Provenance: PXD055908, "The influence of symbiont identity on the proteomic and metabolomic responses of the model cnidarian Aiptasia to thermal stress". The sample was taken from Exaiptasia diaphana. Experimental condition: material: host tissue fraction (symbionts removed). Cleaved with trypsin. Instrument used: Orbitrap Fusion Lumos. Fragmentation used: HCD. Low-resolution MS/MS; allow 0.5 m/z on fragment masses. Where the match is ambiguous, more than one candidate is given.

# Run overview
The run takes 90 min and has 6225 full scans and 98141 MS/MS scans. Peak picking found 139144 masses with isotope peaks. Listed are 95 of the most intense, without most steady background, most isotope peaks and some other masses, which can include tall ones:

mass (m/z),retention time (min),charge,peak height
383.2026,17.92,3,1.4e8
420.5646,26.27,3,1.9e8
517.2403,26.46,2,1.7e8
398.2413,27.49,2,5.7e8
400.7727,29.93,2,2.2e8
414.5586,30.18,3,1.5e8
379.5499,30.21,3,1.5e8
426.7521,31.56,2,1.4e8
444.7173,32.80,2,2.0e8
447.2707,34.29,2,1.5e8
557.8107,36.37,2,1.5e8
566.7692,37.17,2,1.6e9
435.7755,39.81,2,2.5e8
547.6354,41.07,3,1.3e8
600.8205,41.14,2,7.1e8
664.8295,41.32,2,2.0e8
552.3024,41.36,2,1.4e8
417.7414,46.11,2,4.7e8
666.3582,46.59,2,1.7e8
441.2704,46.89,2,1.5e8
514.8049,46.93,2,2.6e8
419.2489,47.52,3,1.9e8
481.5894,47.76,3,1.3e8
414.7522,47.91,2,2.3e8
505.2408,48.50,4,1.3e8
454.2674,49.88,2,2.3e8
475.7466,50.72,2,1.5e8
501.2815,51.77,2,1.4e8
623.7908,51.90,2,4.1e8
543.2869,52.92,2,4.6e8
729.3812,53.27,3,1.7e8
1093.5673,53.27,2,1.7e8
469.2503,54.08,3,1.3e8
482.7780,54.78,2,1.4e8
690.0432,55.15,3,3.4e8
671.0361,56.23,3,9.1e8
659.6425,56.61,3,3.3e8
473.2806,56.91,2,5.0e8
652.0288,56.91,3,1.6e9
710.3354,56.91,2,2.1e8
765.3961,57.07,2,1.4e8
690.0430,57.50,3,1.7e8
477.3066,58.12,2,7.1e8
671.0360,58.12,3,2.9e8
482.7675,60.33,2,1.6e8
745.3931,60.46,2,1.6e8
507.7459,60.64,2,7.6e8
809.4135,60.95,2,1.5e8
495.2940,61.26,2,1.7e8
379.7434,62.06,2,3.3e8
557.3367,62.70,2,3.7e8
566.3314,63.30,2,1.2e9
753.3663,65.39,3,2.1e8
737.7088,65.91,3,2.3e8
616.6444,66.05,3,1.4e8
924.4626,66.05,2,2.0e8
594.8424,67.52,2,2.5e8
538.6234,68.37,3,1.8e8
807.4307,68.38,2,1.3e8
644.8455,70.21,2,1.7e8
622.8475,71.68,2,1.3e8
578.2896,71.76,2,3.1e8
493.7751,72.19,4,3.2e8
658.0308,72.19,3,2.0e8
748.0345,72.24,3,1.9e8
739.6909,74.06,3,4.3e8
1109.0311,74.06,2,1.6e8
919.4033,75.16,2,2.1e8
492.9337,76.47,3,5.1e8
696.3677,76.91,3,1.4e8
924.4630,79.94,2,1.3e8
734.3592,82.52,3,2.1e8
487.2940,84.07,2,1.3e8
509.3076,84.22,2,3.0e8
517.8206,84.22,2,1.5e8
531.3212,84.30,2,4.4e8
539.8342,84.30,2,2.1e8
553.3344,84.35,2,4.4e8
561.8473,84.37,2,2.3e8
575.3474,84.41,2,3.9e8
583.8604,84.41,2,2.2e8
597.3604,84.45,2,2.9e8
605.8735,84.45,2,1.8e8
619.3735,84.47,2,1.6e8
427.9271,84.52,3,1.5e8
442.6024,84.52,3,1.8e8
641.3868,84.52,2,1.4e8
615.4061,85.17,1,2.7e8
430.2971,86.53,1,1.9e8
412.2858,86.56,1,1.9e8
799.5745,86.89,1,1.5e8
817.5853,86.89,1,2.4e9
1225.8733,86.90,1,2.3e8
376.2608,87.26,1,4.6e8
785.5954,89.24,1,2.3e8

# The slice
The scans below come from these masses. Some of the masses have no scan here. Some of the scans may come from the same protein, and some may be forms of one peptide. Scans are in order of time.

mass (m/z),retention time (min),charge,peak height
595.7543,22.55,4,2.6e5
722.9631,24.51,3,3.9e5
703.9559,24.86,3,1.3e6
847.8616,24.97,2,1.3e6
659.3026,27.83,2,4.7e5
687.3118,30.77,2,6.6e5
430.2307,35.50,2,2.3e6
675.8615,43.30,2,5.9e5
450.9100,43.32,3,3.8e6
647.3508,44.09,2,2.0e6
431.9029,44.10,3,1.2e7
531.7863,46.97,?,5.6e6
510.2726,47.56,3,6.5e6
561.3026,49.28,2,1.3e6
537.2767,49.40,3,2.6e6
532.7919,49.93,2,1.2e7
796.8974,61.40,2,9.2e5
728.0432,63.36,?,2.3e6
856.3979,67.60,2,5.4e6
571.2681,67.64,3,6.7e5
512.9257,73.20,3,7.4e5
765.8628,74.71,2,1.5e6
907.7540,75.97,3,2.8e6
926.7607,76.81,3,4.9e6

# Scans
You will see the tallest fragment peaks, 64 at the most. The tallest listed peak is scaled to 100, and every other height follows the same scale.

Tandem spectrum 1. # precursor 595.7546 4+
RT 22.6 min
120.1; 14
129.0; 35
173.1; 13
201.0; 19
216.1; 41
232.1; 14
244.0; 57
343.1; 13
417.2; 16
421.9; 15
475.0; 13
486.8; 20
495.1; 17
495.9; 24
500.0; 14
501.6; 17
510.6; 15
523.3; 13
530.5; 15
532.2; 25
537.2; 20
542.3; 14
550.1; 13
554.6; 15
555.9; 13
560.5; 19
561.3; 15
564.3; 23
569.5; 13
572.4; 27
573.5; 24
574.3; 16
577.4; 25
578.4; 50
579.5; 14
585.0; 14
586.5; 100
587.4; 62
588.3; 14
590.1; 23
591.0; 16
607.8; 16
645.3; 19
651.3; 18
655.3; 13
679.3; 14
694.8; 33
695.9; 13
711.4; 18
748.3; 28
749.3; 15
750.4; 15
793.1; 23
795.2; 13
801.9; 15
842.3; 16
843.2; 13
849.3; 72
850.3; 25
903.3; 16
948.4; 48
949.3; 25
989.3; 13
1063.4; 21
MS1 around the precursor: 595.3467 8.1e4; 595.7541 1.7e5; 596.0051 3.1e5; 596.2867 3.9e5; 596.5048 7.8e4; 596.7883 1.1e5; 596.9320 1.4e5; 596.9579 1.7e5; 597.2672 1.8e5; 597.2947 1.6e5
Labelled peaks:
120.1	imm F
232.1	y2
475.0	y4
572.4	y10²⁺
578.4	b4
579.5	b4+i
607.8	y11²⁺
651.3	y12²⁺ or a5
655.3	b12²⁺ or y18³⁺
679.3	b5
694.8	y13²⁺
Best hit: NRFC(cam)TNAQSSAAC(cam)DANHQDGR
ID confidence: 0.99
Also possible: nothing close

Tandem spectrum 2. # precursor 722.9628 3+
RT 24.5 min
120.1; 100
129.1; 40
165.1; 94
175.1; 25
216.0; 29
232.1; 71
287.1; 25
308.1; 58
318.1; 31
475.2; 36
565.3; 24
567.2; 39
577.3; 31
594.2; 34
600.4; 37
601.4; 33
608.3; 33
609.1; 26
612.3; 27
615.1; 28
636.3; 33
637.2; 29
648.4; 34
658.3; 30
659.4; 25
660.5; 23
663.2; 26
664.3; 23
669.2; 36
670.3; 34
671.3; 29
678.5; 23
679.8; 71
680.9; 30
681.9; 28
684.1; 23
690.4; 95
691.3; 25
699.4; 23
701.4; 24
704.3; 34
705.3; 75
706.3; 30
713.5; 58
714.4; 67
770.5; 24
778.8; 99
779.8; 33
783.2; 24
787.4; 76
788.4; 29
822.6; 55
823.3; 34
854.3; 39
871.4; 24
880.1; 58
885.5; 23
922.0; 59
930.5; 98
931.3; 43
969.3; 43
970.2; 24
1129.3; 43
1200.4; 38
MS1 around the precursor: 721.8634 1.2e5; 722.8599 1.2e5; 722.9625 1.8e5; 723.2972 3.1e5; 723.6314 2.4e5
Labelled peaks:
120.1	imm F
175.1	y1
232.1	y2
308.1	b2
475.2	y4
565.3	y9²⁺
594.2	b5
636.3	y11²⁺
648.4	b12-H2O²⁺
669.2	y5
679.8	y12²⁺
783.2	y6
787.4	y14²⁺
822.6	y15²⁺
854.3	y7
880.1	y16²⁺
930.5	y17²⁺
969.3	y8
970.2	y8+i
1129.3	y9
1200.4	y10
Best hit: FC(cam)TNAQSSAAC(cam)DANH(cam)QDGR
ID confidence: 0.70
Also possible: something else 0.30

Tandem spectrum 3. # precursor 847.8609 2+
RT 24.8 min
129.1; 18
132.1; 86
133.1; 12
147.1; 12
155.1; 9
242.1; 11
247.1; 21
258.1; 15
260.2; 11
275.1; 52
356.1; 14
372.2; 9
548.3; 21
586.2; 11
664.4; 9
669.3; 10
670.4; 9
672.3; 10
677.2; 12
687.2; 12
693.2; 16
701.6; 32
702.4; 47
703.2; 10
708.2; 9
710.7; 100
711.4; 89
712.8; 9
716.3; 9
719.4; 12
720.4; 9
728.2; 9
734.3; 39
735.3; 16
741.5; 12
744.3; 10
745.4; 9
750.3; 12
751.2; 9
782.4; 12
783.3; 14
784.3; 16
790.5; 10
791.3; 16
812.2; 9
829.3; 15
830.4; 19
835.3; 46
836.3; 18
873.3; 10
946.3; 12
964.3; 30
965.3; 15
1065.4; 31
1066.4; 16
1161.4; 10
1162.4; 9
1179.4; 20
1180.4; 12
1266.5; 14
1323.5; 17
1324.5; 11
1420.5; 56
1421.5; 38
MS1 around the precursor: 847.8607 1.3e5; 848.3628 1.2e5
Labelled peaks:
147.1	y1
242.1	y2-H2O
247.1	a2
258.1	b2-NH3
260.2	y2
275.1	b2
372.2	b3
548.3	y4
677.2	y5
710.7	y13²⁺
716.3	y6-H2O
734.3	y6
735.3	y6+i
835.3	y7
836.3	y7+i
964.3	y8
965.3	y8+i
1065.4	y9
1066.4	y9+i
1179.4	y10
1180.4	y10+i
1266.5	y11
1323.5	y12
1324.5	y12+i
1420.5	y13
1421.5	y13+i
Best hit: NC(cam)PGSNTETGEC(cam)QLK
ID confidence: 0.99
Also possible: nothing close

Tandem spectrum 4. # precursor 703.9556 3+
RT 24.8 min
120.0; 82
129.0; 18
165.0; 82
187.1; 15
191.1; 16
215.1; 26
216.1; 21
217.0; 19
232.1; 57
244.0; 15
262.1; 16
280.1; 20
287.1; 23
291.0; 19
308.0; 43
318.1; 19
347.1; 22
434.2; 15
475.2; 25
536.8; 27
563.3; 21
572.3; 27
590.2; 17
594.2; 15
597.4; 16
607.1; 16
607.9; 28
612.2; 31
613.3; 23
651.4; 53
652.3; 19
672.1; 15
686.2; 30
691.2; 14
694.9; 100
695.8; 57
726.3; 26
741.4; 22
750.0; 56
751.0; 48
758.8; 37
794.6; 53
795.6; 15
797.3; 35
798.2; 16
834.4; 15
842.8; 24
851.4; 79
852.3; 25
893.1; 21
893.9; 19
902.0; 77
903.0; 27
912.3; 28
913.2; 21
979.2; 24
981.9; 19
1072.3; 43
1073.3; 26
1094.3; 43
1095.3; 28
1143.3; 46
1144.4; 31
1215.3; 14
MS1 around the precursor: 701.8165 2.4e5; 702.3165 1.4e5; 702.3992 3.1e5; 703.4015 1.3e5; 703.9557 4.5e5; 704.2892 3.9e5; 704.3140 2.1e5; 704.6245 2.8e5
Relative to scan 1, the neutral mass is about 270.14 Da lighter. The peaks in common include scan 1's y2, y4, y10²⁺, y11²⁺ and y13²⁺. Shifted by that mass: that scan's b4 to 308.0 (b2 here).
Labelled peaks:
120.0	imm F
232.1	y2
308.0	b2
347.1	y3
475.2	y4
536.8	y9²⁺
563.3	y10-H2O²⁺
572.3	y10²⁺
594.2	b5
607.9	y11²⁺
612.2	y5
651.4	y12²⁺
694.9	y13²⁺
726.3	y6
750.0	b14²⁺
758.8	y14²⁺
794.6	y15²⁺
797.3	y7
798.2	y7+i
851.4	y16²⁺
902.0	y17²⁺
912.3	y8
981.9	y18²⁺
1072.3	y9
1073.3	y9+i
1143.3	y10
1144.4	y10+i
Best hit: FC(cam)TNAQSSAAC(cam)DANHQDGR
ID confidence: 0.99
Also possible: nothing close

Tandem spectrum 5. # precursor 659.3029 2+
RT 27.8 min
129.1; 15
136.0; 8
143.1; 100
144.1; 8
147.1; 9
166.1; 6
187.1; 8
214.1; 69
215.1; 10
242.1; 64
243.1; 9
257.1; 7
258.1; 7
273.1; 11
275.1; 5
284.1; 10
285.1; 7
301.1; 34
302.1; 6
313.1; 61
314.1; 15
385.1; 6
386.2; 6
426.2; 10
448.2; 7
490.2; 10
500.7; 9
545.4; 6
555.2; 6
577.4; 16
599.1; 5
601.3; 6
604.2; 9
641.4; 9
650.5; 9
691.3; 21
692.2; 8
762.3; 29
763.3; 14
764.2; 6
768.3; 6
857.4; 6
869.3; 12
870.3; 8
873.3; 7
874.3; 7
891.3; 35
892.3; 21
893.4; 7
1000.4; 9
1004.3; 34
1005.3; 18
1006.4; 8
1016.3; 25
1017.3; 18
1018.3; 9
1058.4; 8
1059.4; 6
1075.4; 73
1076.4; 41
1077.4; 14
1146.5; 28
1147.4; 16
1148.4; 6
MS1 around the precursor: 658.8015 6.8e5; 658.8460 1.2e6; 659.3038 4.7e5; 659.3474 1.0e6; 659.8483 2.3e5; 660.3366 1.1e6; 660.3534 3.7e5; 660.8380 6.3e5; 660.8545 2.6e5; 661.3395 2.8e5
Labelled peaks:
129.1	y1-H2O
147.1	y1
273.1	a2
301.1	b2
448.2	b3
577.4	y9²⁺
768.3	y6
869.3	y7
870.3	y7+i
1016.3	y8
1017.3	y8+i
Best hit: YHFTSDQQYK as its M+1 isotope
ID confidence: 0.55
Also possible: ANQLEDENQEK 0.15; something else 0.30

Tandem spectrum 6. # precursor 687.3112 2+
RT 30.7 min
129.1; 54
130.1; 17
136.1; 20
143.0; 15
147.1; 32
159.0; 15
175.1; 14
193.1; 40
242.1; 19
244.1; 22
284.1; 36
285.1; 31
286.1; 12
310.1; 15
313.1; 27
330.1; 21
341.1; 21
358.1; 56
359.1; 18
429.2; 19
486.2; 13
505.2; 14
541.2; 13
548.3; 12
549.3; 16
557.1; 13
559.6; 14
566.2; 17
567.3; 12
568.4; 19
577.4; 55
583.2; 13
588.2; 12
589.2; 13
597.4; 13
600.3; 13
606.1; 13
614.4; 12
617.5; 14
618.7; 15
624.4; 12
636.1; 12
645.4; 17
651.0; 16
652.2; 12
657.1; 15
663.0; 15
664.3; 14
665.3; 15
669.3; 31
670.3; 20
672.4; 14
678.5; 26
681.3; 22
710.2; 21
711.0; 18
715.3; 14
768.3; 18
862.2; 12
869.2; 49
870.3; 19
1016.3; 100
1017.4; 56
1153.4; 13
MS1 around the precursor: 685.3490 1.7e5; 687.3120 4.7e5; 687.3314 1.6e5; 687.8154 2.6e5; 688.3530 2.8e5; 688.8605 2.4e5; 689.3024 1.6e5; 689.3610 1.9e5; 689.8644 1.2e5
Labelled peaks:
129.1	y1-H2O
136.1	imm Y
147.1	y1
193.1	a1
310.1	y2
330.1	a2
341.1	y5²⁺ or b2-NH3
358.1	b2
359.1	b2+i
505.2	b3
548.3	y4-H2O
549.3	y4-NH3
566.2	y4
577.4	y9²⁺
588.2	b4-H2O
606.1	b4
665.3	a5
678.5	prec-H2O²⁺
681.3	y5
768.3	y6
869.2	y7
870.3	y7+i
1016.3	y8
1017.4	y8+i
1153.4	y9
Best hit: (cam)-YHFTSDQQYK
ID confidence: 0.90
Also possible: nothing close

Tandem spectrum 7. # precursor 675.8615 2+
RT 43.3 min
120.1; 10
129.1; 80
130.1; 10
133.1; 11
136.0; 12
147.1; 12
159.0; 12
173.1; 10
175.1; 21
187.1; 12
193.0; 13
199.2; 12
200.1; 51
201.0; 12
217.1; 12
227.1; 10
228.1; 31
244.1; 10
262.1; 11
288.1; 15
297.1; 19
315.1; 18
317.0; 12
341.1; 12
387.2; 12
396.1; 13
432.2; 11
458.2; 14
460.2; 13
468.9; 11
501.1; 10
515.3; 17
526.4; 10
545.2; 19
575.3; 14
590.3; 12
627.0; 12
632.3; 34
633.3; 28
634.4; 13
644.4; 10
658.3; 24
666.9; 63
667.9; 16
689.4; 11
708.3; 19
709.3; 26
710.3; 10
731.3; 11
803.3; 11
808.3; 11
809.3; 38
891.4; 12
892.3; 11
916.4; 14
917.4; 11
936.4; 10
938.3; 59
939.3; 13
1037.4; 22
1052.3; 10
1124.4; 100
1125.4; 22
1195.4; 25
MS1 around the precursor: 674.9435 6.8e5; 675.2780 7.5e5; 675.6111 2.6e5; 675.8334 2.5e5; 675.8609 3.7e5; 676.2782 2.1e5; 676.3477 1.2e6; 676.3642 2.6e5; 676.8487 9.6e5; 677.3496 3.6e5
Labelled peaks:
159.0	a2
175.1	y1
187.1	b2
288.1	y2
387.2	y3
468.9	y7²⁺
515.3	y4
526.4	y8²⁺ or b5-NH3
666.9	prec-H2O²⁺
709.3	y5
710.3	y5+i
808.3	y6
936.4	y7
Best hit: EGLDQVH(cam)QVLR
ID confidence: 0.90
Also possible: nothing close

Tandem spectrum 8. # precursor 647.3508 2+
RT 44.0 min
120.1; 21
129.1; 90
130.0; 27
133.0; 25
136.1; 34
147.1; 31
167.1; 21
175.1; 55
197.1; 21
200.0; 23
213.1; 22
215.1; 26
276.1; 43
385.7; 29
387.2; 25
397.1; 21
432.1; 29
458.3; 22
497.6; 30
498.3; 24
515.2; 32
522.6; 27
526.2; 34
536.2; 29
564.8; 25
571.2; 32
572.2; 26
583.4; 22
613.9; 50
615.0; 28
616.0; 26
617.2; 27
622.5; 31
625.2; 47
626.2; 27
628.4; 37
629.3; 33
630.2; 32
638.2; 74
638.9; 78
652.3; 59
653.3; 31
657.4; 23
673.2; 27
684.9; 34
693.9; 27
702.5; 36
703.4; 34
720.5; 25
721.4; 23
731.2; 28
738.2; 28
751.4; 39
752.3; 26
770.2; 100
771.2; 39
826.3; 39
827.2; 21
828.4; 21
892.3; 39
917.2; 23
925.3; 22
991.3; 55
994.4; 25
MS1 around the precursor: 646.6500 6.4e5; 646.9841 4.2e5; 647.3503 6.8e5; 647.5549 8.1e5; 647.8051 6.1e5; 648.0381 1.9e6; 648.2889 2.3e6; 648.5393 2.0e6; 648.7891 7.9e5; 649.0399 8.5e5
Compared with scan 7, this peptide measures about 57.02 Da lighter. Shared peaks include that scan's y1, y3 and y4. Moved by the same mass: that scan's y5 to 652.3, y6 to 751.4.
Labelled peaks:
175.1	y1
387.2	y3
397.1	b4-H2O
515.2	y4
638.2	prec-H2O²⁺
652.3	y5
653.3	y5+i
751.4	y6
994.4	y8
Best hit: EGLDQVHQVLR
ID confidence: 0.99
Also possible: nothing close

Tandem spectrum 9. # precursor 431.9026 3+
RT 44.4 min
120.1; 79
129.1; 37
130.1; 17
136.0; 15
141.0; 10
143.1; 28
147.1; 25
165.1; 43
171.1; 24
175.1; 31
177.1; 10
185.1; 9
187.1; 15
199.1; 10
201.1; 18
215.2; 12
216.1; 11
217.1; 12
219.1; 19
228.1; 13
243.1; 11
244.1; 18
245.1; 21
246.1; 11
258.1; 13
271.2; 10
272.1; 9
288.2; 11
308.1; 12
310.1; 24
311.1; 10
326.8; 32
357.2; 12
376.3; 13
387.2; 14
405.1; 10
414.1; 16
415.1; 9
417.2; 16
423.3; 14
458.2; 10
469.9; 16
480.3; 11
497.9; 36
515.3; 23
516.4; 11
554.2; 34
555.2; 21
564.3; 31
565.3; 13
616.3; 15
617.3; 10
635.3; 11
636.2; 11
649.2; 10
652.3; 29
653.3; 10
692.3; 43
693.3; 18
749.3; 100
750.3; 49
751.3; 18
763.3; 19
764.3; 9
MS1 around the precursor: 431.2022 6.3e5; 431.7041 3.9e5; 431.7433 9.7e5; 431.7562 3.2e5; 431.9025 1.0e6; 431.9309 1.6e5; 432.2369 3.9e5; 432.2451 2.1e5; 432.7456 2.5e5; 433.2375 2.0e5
Same neutral mass as scan 8, in a different charge state and at about the same time. The peaks in common include scan 8's y1, y3, y4 and y5.
Labelled peaks:
175.1	y1
187.1	b2
288.2	y2
326.8	y5²⁺
376.3	y6²⁺
387.2	y3
497.9	y8²⁺
515.3	y4
554.2	y9²⁺
652.3	y5
653.3	y5+i
Best hit: EGLDQVHQVLR
ID confidence: 0.99
Also possible: nothing close

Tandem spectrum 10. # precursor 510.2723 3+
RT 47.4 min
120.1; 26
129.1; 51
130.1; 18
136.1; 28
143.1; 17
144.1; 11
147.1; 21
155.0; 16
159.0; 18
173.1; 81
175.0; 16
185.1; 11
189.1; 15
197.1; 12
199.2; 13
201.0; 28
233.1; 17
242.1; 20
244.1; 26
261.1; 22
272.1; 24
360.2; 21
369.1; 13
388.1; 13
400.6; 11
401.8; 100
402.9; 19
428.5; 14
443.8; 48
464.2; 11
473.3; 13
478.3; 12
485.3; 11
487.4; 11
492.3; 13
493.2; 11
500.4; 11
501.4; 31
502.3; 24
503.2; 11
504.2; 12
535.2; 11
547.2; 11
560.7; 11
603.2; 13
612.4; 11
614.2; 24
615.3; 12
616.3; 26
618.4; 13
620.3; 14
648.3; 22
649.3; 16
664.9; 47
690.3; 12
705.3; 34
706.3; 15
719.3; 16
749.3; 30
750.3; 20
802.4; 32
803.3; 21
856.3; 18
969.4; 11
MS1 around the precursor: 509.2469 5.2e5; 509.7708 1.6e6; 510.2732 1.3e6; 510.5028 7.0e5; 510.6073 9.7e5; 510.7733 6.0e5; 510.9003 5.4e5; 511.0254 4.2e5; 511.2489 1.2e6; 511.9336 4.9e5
Labelled peaks:
129.1	y1-H2O
136.1	imm Y
147.1	y1
173.1	a2
201.0	b2
360.2	y7²⁺
443.8	y12³⁺
485.3	y9²⁺
535.2	y10²⁺
547.2	y5
616.3	y11²⁺
664.9	y12²⁺
719.3	y7
856.3	y8
969.4	y9
Best hit: TVPYVLHGDLASEK
ID confidence: 0.95
Also possible: nothing close

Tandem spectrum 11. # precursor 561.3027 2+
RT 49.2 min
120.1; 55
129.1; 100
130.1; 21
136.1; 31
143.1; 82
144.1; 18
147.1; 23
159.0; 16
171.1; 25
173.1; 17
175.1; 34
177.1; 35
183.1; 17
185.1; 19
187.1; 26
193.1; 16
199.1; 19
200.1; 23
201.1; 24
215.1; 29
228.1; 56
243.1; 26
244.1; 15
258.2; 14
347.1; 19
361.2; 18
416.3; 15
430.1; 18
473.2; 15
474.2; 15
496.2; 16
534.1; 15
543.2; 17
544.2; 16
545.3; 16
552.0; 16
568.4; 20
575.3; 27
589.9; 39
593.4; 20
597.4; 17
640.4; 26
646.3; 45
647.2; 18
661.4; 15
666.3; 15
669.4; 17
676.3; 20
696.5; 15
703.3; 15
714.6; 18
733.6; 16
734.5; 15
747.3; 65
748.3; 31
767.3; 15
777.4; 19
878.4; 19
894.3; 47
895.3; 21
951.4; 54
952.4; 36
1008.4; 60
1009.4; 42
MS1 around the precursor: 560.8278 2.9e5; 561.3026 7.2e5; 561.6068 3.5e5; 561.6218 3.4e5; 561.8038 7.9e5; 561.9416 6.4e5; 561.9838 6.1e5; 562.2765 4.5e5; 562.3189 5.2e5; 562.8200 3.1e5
Labelled peaks:
120.1	imm F
143.1	a2
171.1	b2
175.1	y1
200.1	a3
228.1	b3
347.1	a4
474.2	y3
575.3	y4
646.3	y5
647.2	y5+i
747.3	y6
748.3	y6+i
894.3	y7
895.3	y7+i
951.4	y8
952.4	y8+i
1008.4	y9
1009.4	y9+i
Best hit: IGGFTATE(cam)LR
ID confidence: 0.70
Also possible: something else 0.30

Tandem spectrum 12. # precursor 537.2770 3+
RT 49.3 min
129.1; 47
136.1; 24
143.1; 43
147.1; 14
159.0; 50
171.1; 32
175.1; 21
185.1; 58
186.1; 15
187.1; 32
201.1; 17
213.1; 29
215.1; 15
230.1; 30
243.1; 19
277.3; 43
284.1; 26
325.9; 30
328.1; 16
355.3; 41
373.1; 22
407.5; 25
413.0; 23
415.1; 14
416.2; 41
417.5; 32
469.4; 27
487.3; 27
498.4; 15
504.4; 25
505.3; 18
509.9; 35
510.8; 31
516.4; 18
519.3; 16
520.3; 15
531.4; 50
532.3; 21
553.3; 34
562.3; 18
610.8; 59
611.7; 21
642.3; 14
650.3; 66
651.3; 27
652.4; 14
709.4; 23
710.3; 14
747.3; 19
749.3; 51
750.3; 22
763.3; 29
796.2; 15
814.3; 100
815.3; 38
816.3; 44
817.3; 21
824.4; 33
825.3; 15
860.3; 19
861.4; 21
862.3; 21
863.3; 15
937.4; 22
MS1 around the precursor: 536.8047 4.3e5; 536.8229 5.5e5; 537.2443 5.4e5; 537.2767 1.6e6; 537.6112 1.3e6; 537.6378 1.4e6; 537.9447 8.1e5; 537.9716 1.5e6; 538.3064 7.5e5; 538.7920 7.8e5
Labelled peaks:
175.1	y1
215.1	a2 or y2-NH3
243.1	b2
277.3	y5²⁺
355.3	y7²⁺
373.1	b3-NH3
413.0	y8²⁺
416.2	y4
469.4	y9²⁺
487.3	b4
531.4	prec-H2O³⁺
553.3	y5
562.3	y11²⁺
610.8	y12²⁺
709.4	y7
824.4	y8
825.3	y8+i
937.4	y9
Best hit: QNM(ox)PSVIDGVHALGR
ID confidence: 0.99
Also possible: nothing close

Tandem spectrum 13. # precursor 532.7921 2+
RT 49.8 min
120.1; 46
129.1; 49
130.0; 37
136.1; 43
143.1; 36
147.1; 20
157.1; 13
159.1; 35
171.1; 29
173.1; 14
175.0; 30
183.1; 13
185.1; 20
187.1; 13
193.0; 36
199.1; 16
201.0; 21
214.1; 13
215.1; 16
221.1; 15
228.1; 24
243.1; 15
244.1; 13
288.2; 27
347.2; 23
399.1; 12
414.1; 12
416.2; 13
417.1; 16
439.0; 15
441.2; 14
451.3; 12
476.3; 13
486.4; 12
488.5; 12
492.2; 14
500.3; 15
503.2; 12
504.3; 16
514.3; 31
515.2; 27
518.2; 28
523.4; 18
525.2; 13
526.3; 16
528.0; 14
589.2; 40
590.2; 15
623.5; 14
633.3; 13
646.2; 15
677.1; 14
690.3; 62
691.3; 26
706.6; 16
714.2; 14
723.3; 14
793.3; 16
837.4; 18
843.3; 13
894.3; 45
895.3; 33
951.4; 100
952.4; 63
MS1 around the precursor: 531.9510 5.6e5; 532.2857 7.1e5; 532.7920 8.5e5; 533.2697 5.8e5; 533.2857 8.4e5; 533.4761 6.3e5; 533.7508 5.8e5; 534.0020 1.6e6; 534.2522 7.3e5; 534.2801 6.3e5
Labelled peaks:
120.1	imm F
143.1	a2
157.1	y1-H2O
171.1	b2
175.0	y1
228.1	b3
288.2	y2
347.2	a4
417.1	y3
476.3	b5 or y9²⁺
518.2	y4
589.2	y5
590.2	y5+i
690.3	y6
691.3	y6+i
837.4	y7
894.3	y8
951.4	y9
952.4	y9+i
Best hit: IGGFTATELR
ID confidence: 0.99
Also possible: nothing close

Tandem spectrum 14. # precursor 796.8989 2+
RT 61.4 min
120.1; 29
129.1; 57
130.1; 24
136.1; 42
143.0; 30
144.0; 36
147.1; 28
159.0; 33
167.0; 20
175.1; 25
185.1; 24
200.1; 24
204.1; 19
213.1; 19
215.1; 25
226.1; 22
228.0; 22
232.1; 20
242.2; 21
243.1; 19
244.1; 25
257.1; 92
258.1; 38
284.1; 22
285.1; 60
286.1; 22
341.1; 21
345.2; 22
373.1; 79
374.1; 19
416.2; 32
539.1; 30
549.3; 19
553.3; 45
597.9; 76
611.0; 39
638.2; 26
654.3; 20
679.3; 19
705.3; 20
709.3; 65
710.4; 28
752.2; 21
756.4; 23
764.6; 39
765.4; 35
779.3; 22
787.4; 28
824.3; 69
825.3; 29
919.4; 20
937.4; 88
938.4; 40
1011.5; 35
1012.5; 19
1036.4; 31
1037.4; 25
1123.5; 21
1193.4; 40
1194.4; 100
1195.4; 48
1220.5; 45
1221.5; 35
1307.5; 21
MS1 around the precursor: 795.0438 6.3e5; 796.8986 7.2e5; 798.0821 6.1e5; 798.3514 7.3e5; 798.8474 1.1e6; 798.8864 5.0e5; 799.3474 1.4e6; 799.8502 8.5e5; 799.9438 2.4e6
Compared with scan 12, this peptide measures about 17.03 Da lighter. Recurring here: scan 12's y1, y4, y5, y7, y8, y9 and y12²⁺. Moved by the same mass: that scan's b2 to 226.1.
Labelled peaks:
175.1	y1
215.1	y2-NH3
226.1	b2
232.1	y2
345.2	y3
373.1	b3
374.1	b3+i
416.2	y4
539.1	b5-H2O
553.3	y5
611.0	y12²⁺
638.2	b6-H2O
709.3	y7
710.4	y7+i
752.2	b7-NH3
824.3	y8
825.3	y8+i
919.4	y9-H2O
937.4	y9
938.4	y9+i
1036.4	y10
1037.4	y10+i
1123.5	y11
1220.5	y12
1221.5	y12+i
Best hit: (pyro)-QNM(ox)PSVIDGVHALGR
ID confidence: 0.99
Also possible: nothing close

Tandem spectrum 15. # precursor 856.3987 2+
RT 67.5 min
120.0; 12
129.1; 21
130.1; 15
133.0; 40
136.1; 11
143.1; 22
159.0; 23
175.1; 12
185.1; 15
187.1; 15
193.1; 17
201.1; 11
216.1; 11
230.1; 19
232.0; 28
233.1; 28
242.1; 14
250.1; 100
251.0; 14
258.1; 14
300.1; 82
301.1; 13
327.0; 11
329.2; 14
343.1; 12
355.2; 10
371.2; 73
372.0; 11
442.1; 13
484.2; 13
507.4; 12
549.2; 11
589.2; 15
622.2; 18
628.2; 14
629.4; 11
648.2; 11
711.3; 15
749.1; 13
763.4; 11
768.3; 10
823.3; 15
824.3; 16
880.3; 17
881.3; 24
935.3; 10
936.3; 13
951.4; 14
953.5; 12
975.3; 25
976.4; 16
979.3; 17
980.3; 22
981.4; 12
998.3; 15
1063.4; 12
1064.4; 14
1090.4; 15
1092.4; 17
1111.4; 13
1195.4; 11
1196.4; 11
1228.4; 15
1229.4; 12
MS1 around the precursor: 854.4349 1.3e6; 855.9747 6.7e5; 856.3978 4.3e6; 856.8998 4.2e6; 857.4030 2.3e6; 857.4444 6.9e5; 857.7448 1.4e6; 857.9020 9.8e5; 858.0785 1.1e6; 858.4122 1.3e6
Labelled peaks:
120.0	imm F
159.0	a2
187.1	b2
232.0	y2-H2O
250.1	y2
300.1	b3
343.1	a4
371.2	b4
372.0	b4+i
484.2	b5
622.2	y6
763.4	y14²⁺
998.3	y9
1090.4	b10
1228.4	y11
1229.4	y11+i
Best hit: ADLAIDDTKFTDGVC(cam)A
ID confidence: 0.90
Also possible: nothing close

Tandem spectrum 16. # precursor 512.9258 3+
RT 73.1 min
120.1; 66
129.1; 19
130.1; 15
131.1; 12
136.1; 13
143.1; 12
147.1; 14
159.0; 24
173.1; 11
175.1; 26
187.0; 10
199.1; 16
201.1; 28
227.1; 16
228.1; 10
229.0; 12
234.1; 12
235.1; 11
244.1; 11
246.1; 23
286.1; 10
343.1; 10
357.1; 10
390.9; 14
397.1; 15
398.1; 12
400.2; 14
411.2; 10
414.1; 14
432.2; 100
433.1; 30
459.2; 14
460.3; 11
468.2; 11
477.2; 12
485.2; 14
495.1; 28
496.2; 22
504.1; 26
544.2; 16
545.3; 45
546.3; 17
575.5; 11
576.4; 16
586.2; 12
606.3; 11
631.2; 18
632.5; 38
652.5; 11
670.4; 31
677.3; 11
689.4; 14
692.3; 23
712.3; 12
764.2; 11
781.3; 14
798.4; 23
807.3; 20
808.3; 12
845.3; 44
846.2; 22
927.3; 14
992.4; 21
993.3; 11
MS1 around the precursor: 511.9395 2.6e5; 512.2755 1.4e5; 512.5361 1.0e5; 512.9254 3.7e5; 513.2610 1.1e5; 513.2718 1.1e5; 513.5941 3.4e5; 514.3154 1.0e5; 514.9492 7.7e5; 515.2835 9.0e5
Labelled peaks:
120.1	imm F
175.1	y1
199.1	b4²⁺
229.0	y2-NH3
246.1	y2
397.1	b4
414.1	y3-H2O or b8-H2O²⁺
432.2	y3
433.1	y3+i
544.2	b5 or b10-H2O²⁺
545.3	y4
546.3	y4+i
631.2	b6
692.3	y5
712.3	b7-H2O
807.3	y6
808.3	y6+i
845.3	b8
846.2	b8+i
992.4	b9
993.3	b9+i
Best hit: SATHFSVDFLWAR
ID confidence: 0.99
Also possible: nothing close

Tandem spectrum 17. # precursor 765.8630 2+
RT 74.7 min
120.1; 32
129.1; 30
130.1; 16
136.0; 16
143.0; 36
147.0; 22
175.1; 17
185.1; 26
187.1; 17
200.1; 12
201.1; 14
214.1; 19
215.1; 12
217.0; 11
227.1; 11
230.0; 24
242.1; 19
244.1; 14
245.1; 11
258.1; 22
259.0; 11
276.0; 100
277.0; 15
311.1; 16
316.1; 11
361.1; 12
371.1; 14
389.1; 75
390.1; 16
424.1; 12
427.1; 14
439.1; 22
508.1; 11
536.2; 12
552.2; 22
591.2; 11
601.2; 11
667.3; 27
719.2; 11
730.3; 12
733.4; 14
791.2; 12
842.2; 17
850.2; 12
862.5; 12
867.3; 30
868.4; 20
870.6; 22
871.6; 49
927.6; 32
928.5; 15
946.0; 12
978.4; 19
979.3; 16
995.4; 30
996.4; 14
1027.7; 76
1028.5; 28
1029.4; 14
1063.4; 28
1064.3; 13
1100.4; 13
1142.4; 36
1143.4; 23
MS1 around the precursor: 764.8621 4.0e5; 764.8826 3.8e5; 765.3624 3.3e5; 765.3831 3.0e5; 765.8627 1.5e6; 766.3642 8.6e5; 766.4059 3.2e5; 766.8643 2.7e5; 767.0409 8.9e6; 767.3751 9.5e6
Labelled peaks:
120.1	imm F
129.1	y1-H2O
136.0	imm Y
147.0	y1
276.0	y2
361.1	a3
371.1	b3-H2O
389.1	b3
390.1	b3+i
439.1	y3
508.1	a4
536.2	b4
552.2	y4
667.3	y5
867.3	y7
868.4	y7+i
978.4	y8-NH3
995.4	y8
996.4	y8+i
1142.4	y9
1143.4	y9+i
Best hit: C(cam)DLFQTVDLYEK
ID confidence: 0.99
Also possible: nothing close

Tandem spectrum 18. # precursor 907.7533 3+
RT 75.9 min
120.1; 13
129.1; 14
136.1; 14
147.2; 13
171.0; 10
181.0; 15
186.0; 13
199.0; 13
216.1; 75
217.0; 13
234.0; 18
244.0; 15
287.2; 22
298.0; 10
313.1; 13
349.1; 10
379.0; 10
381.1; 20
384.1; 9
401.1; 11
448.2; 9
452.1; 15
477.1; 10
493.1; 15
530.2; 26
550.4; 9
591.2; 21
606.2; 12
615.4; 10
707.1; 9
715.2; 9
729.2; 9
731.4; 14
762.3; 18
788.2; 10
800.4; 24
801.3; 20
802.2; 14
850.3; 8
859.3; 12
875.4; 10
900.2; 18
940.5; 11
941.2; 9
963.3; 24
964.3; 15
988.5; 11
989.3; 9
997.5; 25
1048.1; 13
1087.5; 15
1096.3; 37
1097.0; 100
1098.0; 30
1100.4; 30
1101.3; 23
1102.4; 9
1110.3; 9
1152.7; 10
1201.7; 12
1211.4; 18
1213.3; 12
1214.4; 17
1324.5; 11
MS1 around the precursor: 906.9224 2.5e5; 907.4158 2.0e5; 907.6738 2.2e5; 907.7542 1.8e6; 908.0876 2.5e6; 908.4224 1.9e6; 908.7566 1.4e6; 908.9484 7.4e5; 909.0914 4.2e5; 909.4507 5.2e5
Labelled peaks:
120.1	imm F
136.1	imm Y
147.2	y1
199.0	b2-NH3
216.1	b2
234.0	y2
287.2	b3
381.1	y3
384.1	b4-NH3
401.1	b4
452.1	y4
530.2	b5
615.4	y5
729.2	y6
731.4	y19³⁺
800.4	y7
859.3	y15²⁺
940.5	y16²⁺
963.3	y8
964.3	y8+i
1048.1	y18²⁺
1096.3	y19²⁺
1100.4	y9
1101.3	y9+i
1213.3	y10
Best hit: SQANEPTNYDTSSILHYANYAFSK
ID confidence: 0.99
Also possible: nothing close

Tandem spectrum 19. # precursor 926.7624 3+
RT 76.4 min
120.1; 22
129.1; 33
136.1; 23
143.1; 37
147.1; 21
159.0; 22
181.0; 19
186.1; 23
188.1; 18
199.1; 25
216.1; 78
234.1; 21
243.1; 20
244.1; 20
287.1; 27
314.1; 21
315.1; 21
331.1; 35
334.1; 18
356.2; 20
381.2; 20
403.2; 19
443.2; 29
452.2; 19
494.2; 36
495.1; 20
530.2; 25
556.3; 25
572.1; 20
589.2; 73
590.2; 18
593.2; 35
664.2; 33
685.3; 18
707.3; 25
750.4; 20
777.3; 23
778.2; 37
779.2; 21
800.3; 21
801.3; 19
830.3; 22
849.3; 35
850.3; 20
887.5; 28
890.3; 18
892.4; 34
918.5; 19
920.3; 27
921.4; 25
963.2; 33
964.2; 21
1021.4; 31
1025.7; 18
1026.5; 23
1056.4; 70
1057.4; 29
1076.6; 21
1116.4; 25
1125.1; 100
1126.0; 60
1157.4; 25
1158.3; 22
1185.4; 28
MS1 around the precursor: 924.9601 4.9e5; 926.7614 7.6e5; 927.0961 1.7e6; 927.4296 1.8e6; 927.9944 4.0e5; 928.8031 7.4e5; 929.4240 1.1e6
Against scan 18, this peptide measures about 57.03 Da heavier. Shared peaks include that scan's b3, b5, y1, y2, y3, y4, y7 and y8. Moved by the same mass, divided by the ion's charge: that scan's y9 to 1157.4, y15²⁺ to 887.5, y18²⁺ to 1076.6, y19²⁺ to 1125.1.
Labelled peaks:
120.1	imm F
129.1	y1-H2O
136.1	imm Y
147.1	y1
188.1	a2
199.1	b2-NH3
216.1	b2
234.1	y2
287.1	b3
381.2	y3
452.2	y4
530.2	b5
800.3	y7
830.3	y14²⁺
887.5	y15²⁺
963.2	y8
964.2	y8+i
1025.7	b18²⁺
1076.6	y18²⁺
1125.1	y19²⁺
1157.4	y9
1158.3	y9+i
Best hit: SQANEPTNYDTSSILH(cam)YANYAFSK
ID confidence: 0.50
Also possible: SQANEPTNYD(cam)TSSILHYANYAFSK 0.20; something else 0.30

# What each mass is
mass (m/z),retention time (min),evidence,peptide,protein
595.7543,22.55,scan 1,NRFC(cam)TNAQSSAAC(cam)DANHQDGR,Metalloendopeptidase (A0A913X2K2)
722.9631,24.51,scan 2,FC(cam)TNAQSSAAC(cam)DANH(cam)QDGR (uncertain),"Metalloendopeptidase (A0A913X2K2), if the peptide is right"
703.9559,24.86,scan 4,FC(cam)TNAQSSAAC(cam)DANHQDGR,Metalloendopeptidase (A0A913X2K2)
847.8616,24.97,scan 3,NC(cam)PGSNTETGEC(cam)QLK,Metalloendopeptidase (A0A913X2K2)
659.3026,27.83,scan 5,YHFTSDQQYK as its M+1 isotope (uncertain),"Metalloendopeptidase (A0A913X2K2), if the peptide is right"
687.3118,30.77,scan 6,(cam)-YHFTSDQQYK,Metalloendopeptidase (A0A913X2K2)
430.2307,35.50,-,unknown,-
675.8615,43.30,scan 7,EGLDQVH(cam)QVLR,Calponin-homology (CH) domain-containing protein (A0A913WXR1)
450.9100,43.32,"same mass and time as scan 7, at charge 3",EGLDQVH(cam)QVLR,Calponin-homology (CH) domain-containing protein (A0A913WXR1)
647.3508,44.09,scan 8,EGLDQVHQVLR,Calponin-homology (CH) domain-containing protein (A0A913WXR1)
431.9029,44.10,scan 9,EGLDQVHQVLR,Calponin-homology (CH) domain-containing protein (A0A913WXR1)
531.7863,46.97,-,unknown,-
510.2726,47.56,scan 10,TVPYVLHGDLASEK,Metalloendopeptidase (A0A913X2K2)
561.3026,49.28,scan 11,IGGFTATE(cam)LR (uncertain),"Metalloendopeptidase (A0A913X2K2), if the peptide is right"
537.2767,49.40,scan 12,QNM(ox)PSVIDGVHALGR,Calponin-homology (CH) domain-containing protein (A0A913WXR1)
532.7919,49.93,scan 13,IGGFTATELR,Metalloendopeptidase (A0A913X2K2)
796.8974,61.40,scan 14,(pyro)-QNM(ox)PSVIDGVHALGR,Calponin-homology (CH) domain-containing protein (A0A913WXR1)
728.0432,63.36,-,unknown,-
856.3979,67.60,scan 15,ADLAIDDTKFTDGVC(cam)A,Metalloendopeptidase (A0A913X2K2)
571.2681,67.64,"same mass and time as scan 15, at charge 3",ADLAIDDTKFTDGVC(cam)A,Metalloendopeptidase (A0A913X2K2)
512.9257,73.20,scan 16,SATHFSVDFLWAR,Metalloendopeptidase (A0A913X2K2)
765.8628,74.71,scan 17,C(cam)DLFQTVDLYEK,Calponin-homology (CH) domain-containing protein (A0A913WXR1)
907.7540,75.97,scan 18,SQANEPTNYDTSSILHYANYAFSK,Metalloendopeptidase (A0A913X2K2)
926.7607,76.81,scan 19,SQANEPTNYDTSSILH(cam)YANYAFSK (uncertain),"Metalloendopeptidase (A0A913X2K2), if the peptide is right"

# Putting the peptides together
- Scans 1, 3, 4, 6, 10, 13, 15, 16 and 18: 9 peptides of Metalloendopeptidase (A0A913X2K2). These scans cover residues 93-105, 107-120, 229-252, 313-333, 388-402, 522-531, 544-553 and 566-581 of its 581 residues. Scans 2, 5, 11 and 19 may belong here too.
- Scans 7, 8, 9, 12, 14 and 17: 3 peptides of Calponin-homology (CH) domain-containing protein (A0A913WXR1). These scans cover residues 47-57 and 103-129 of its 167 residues.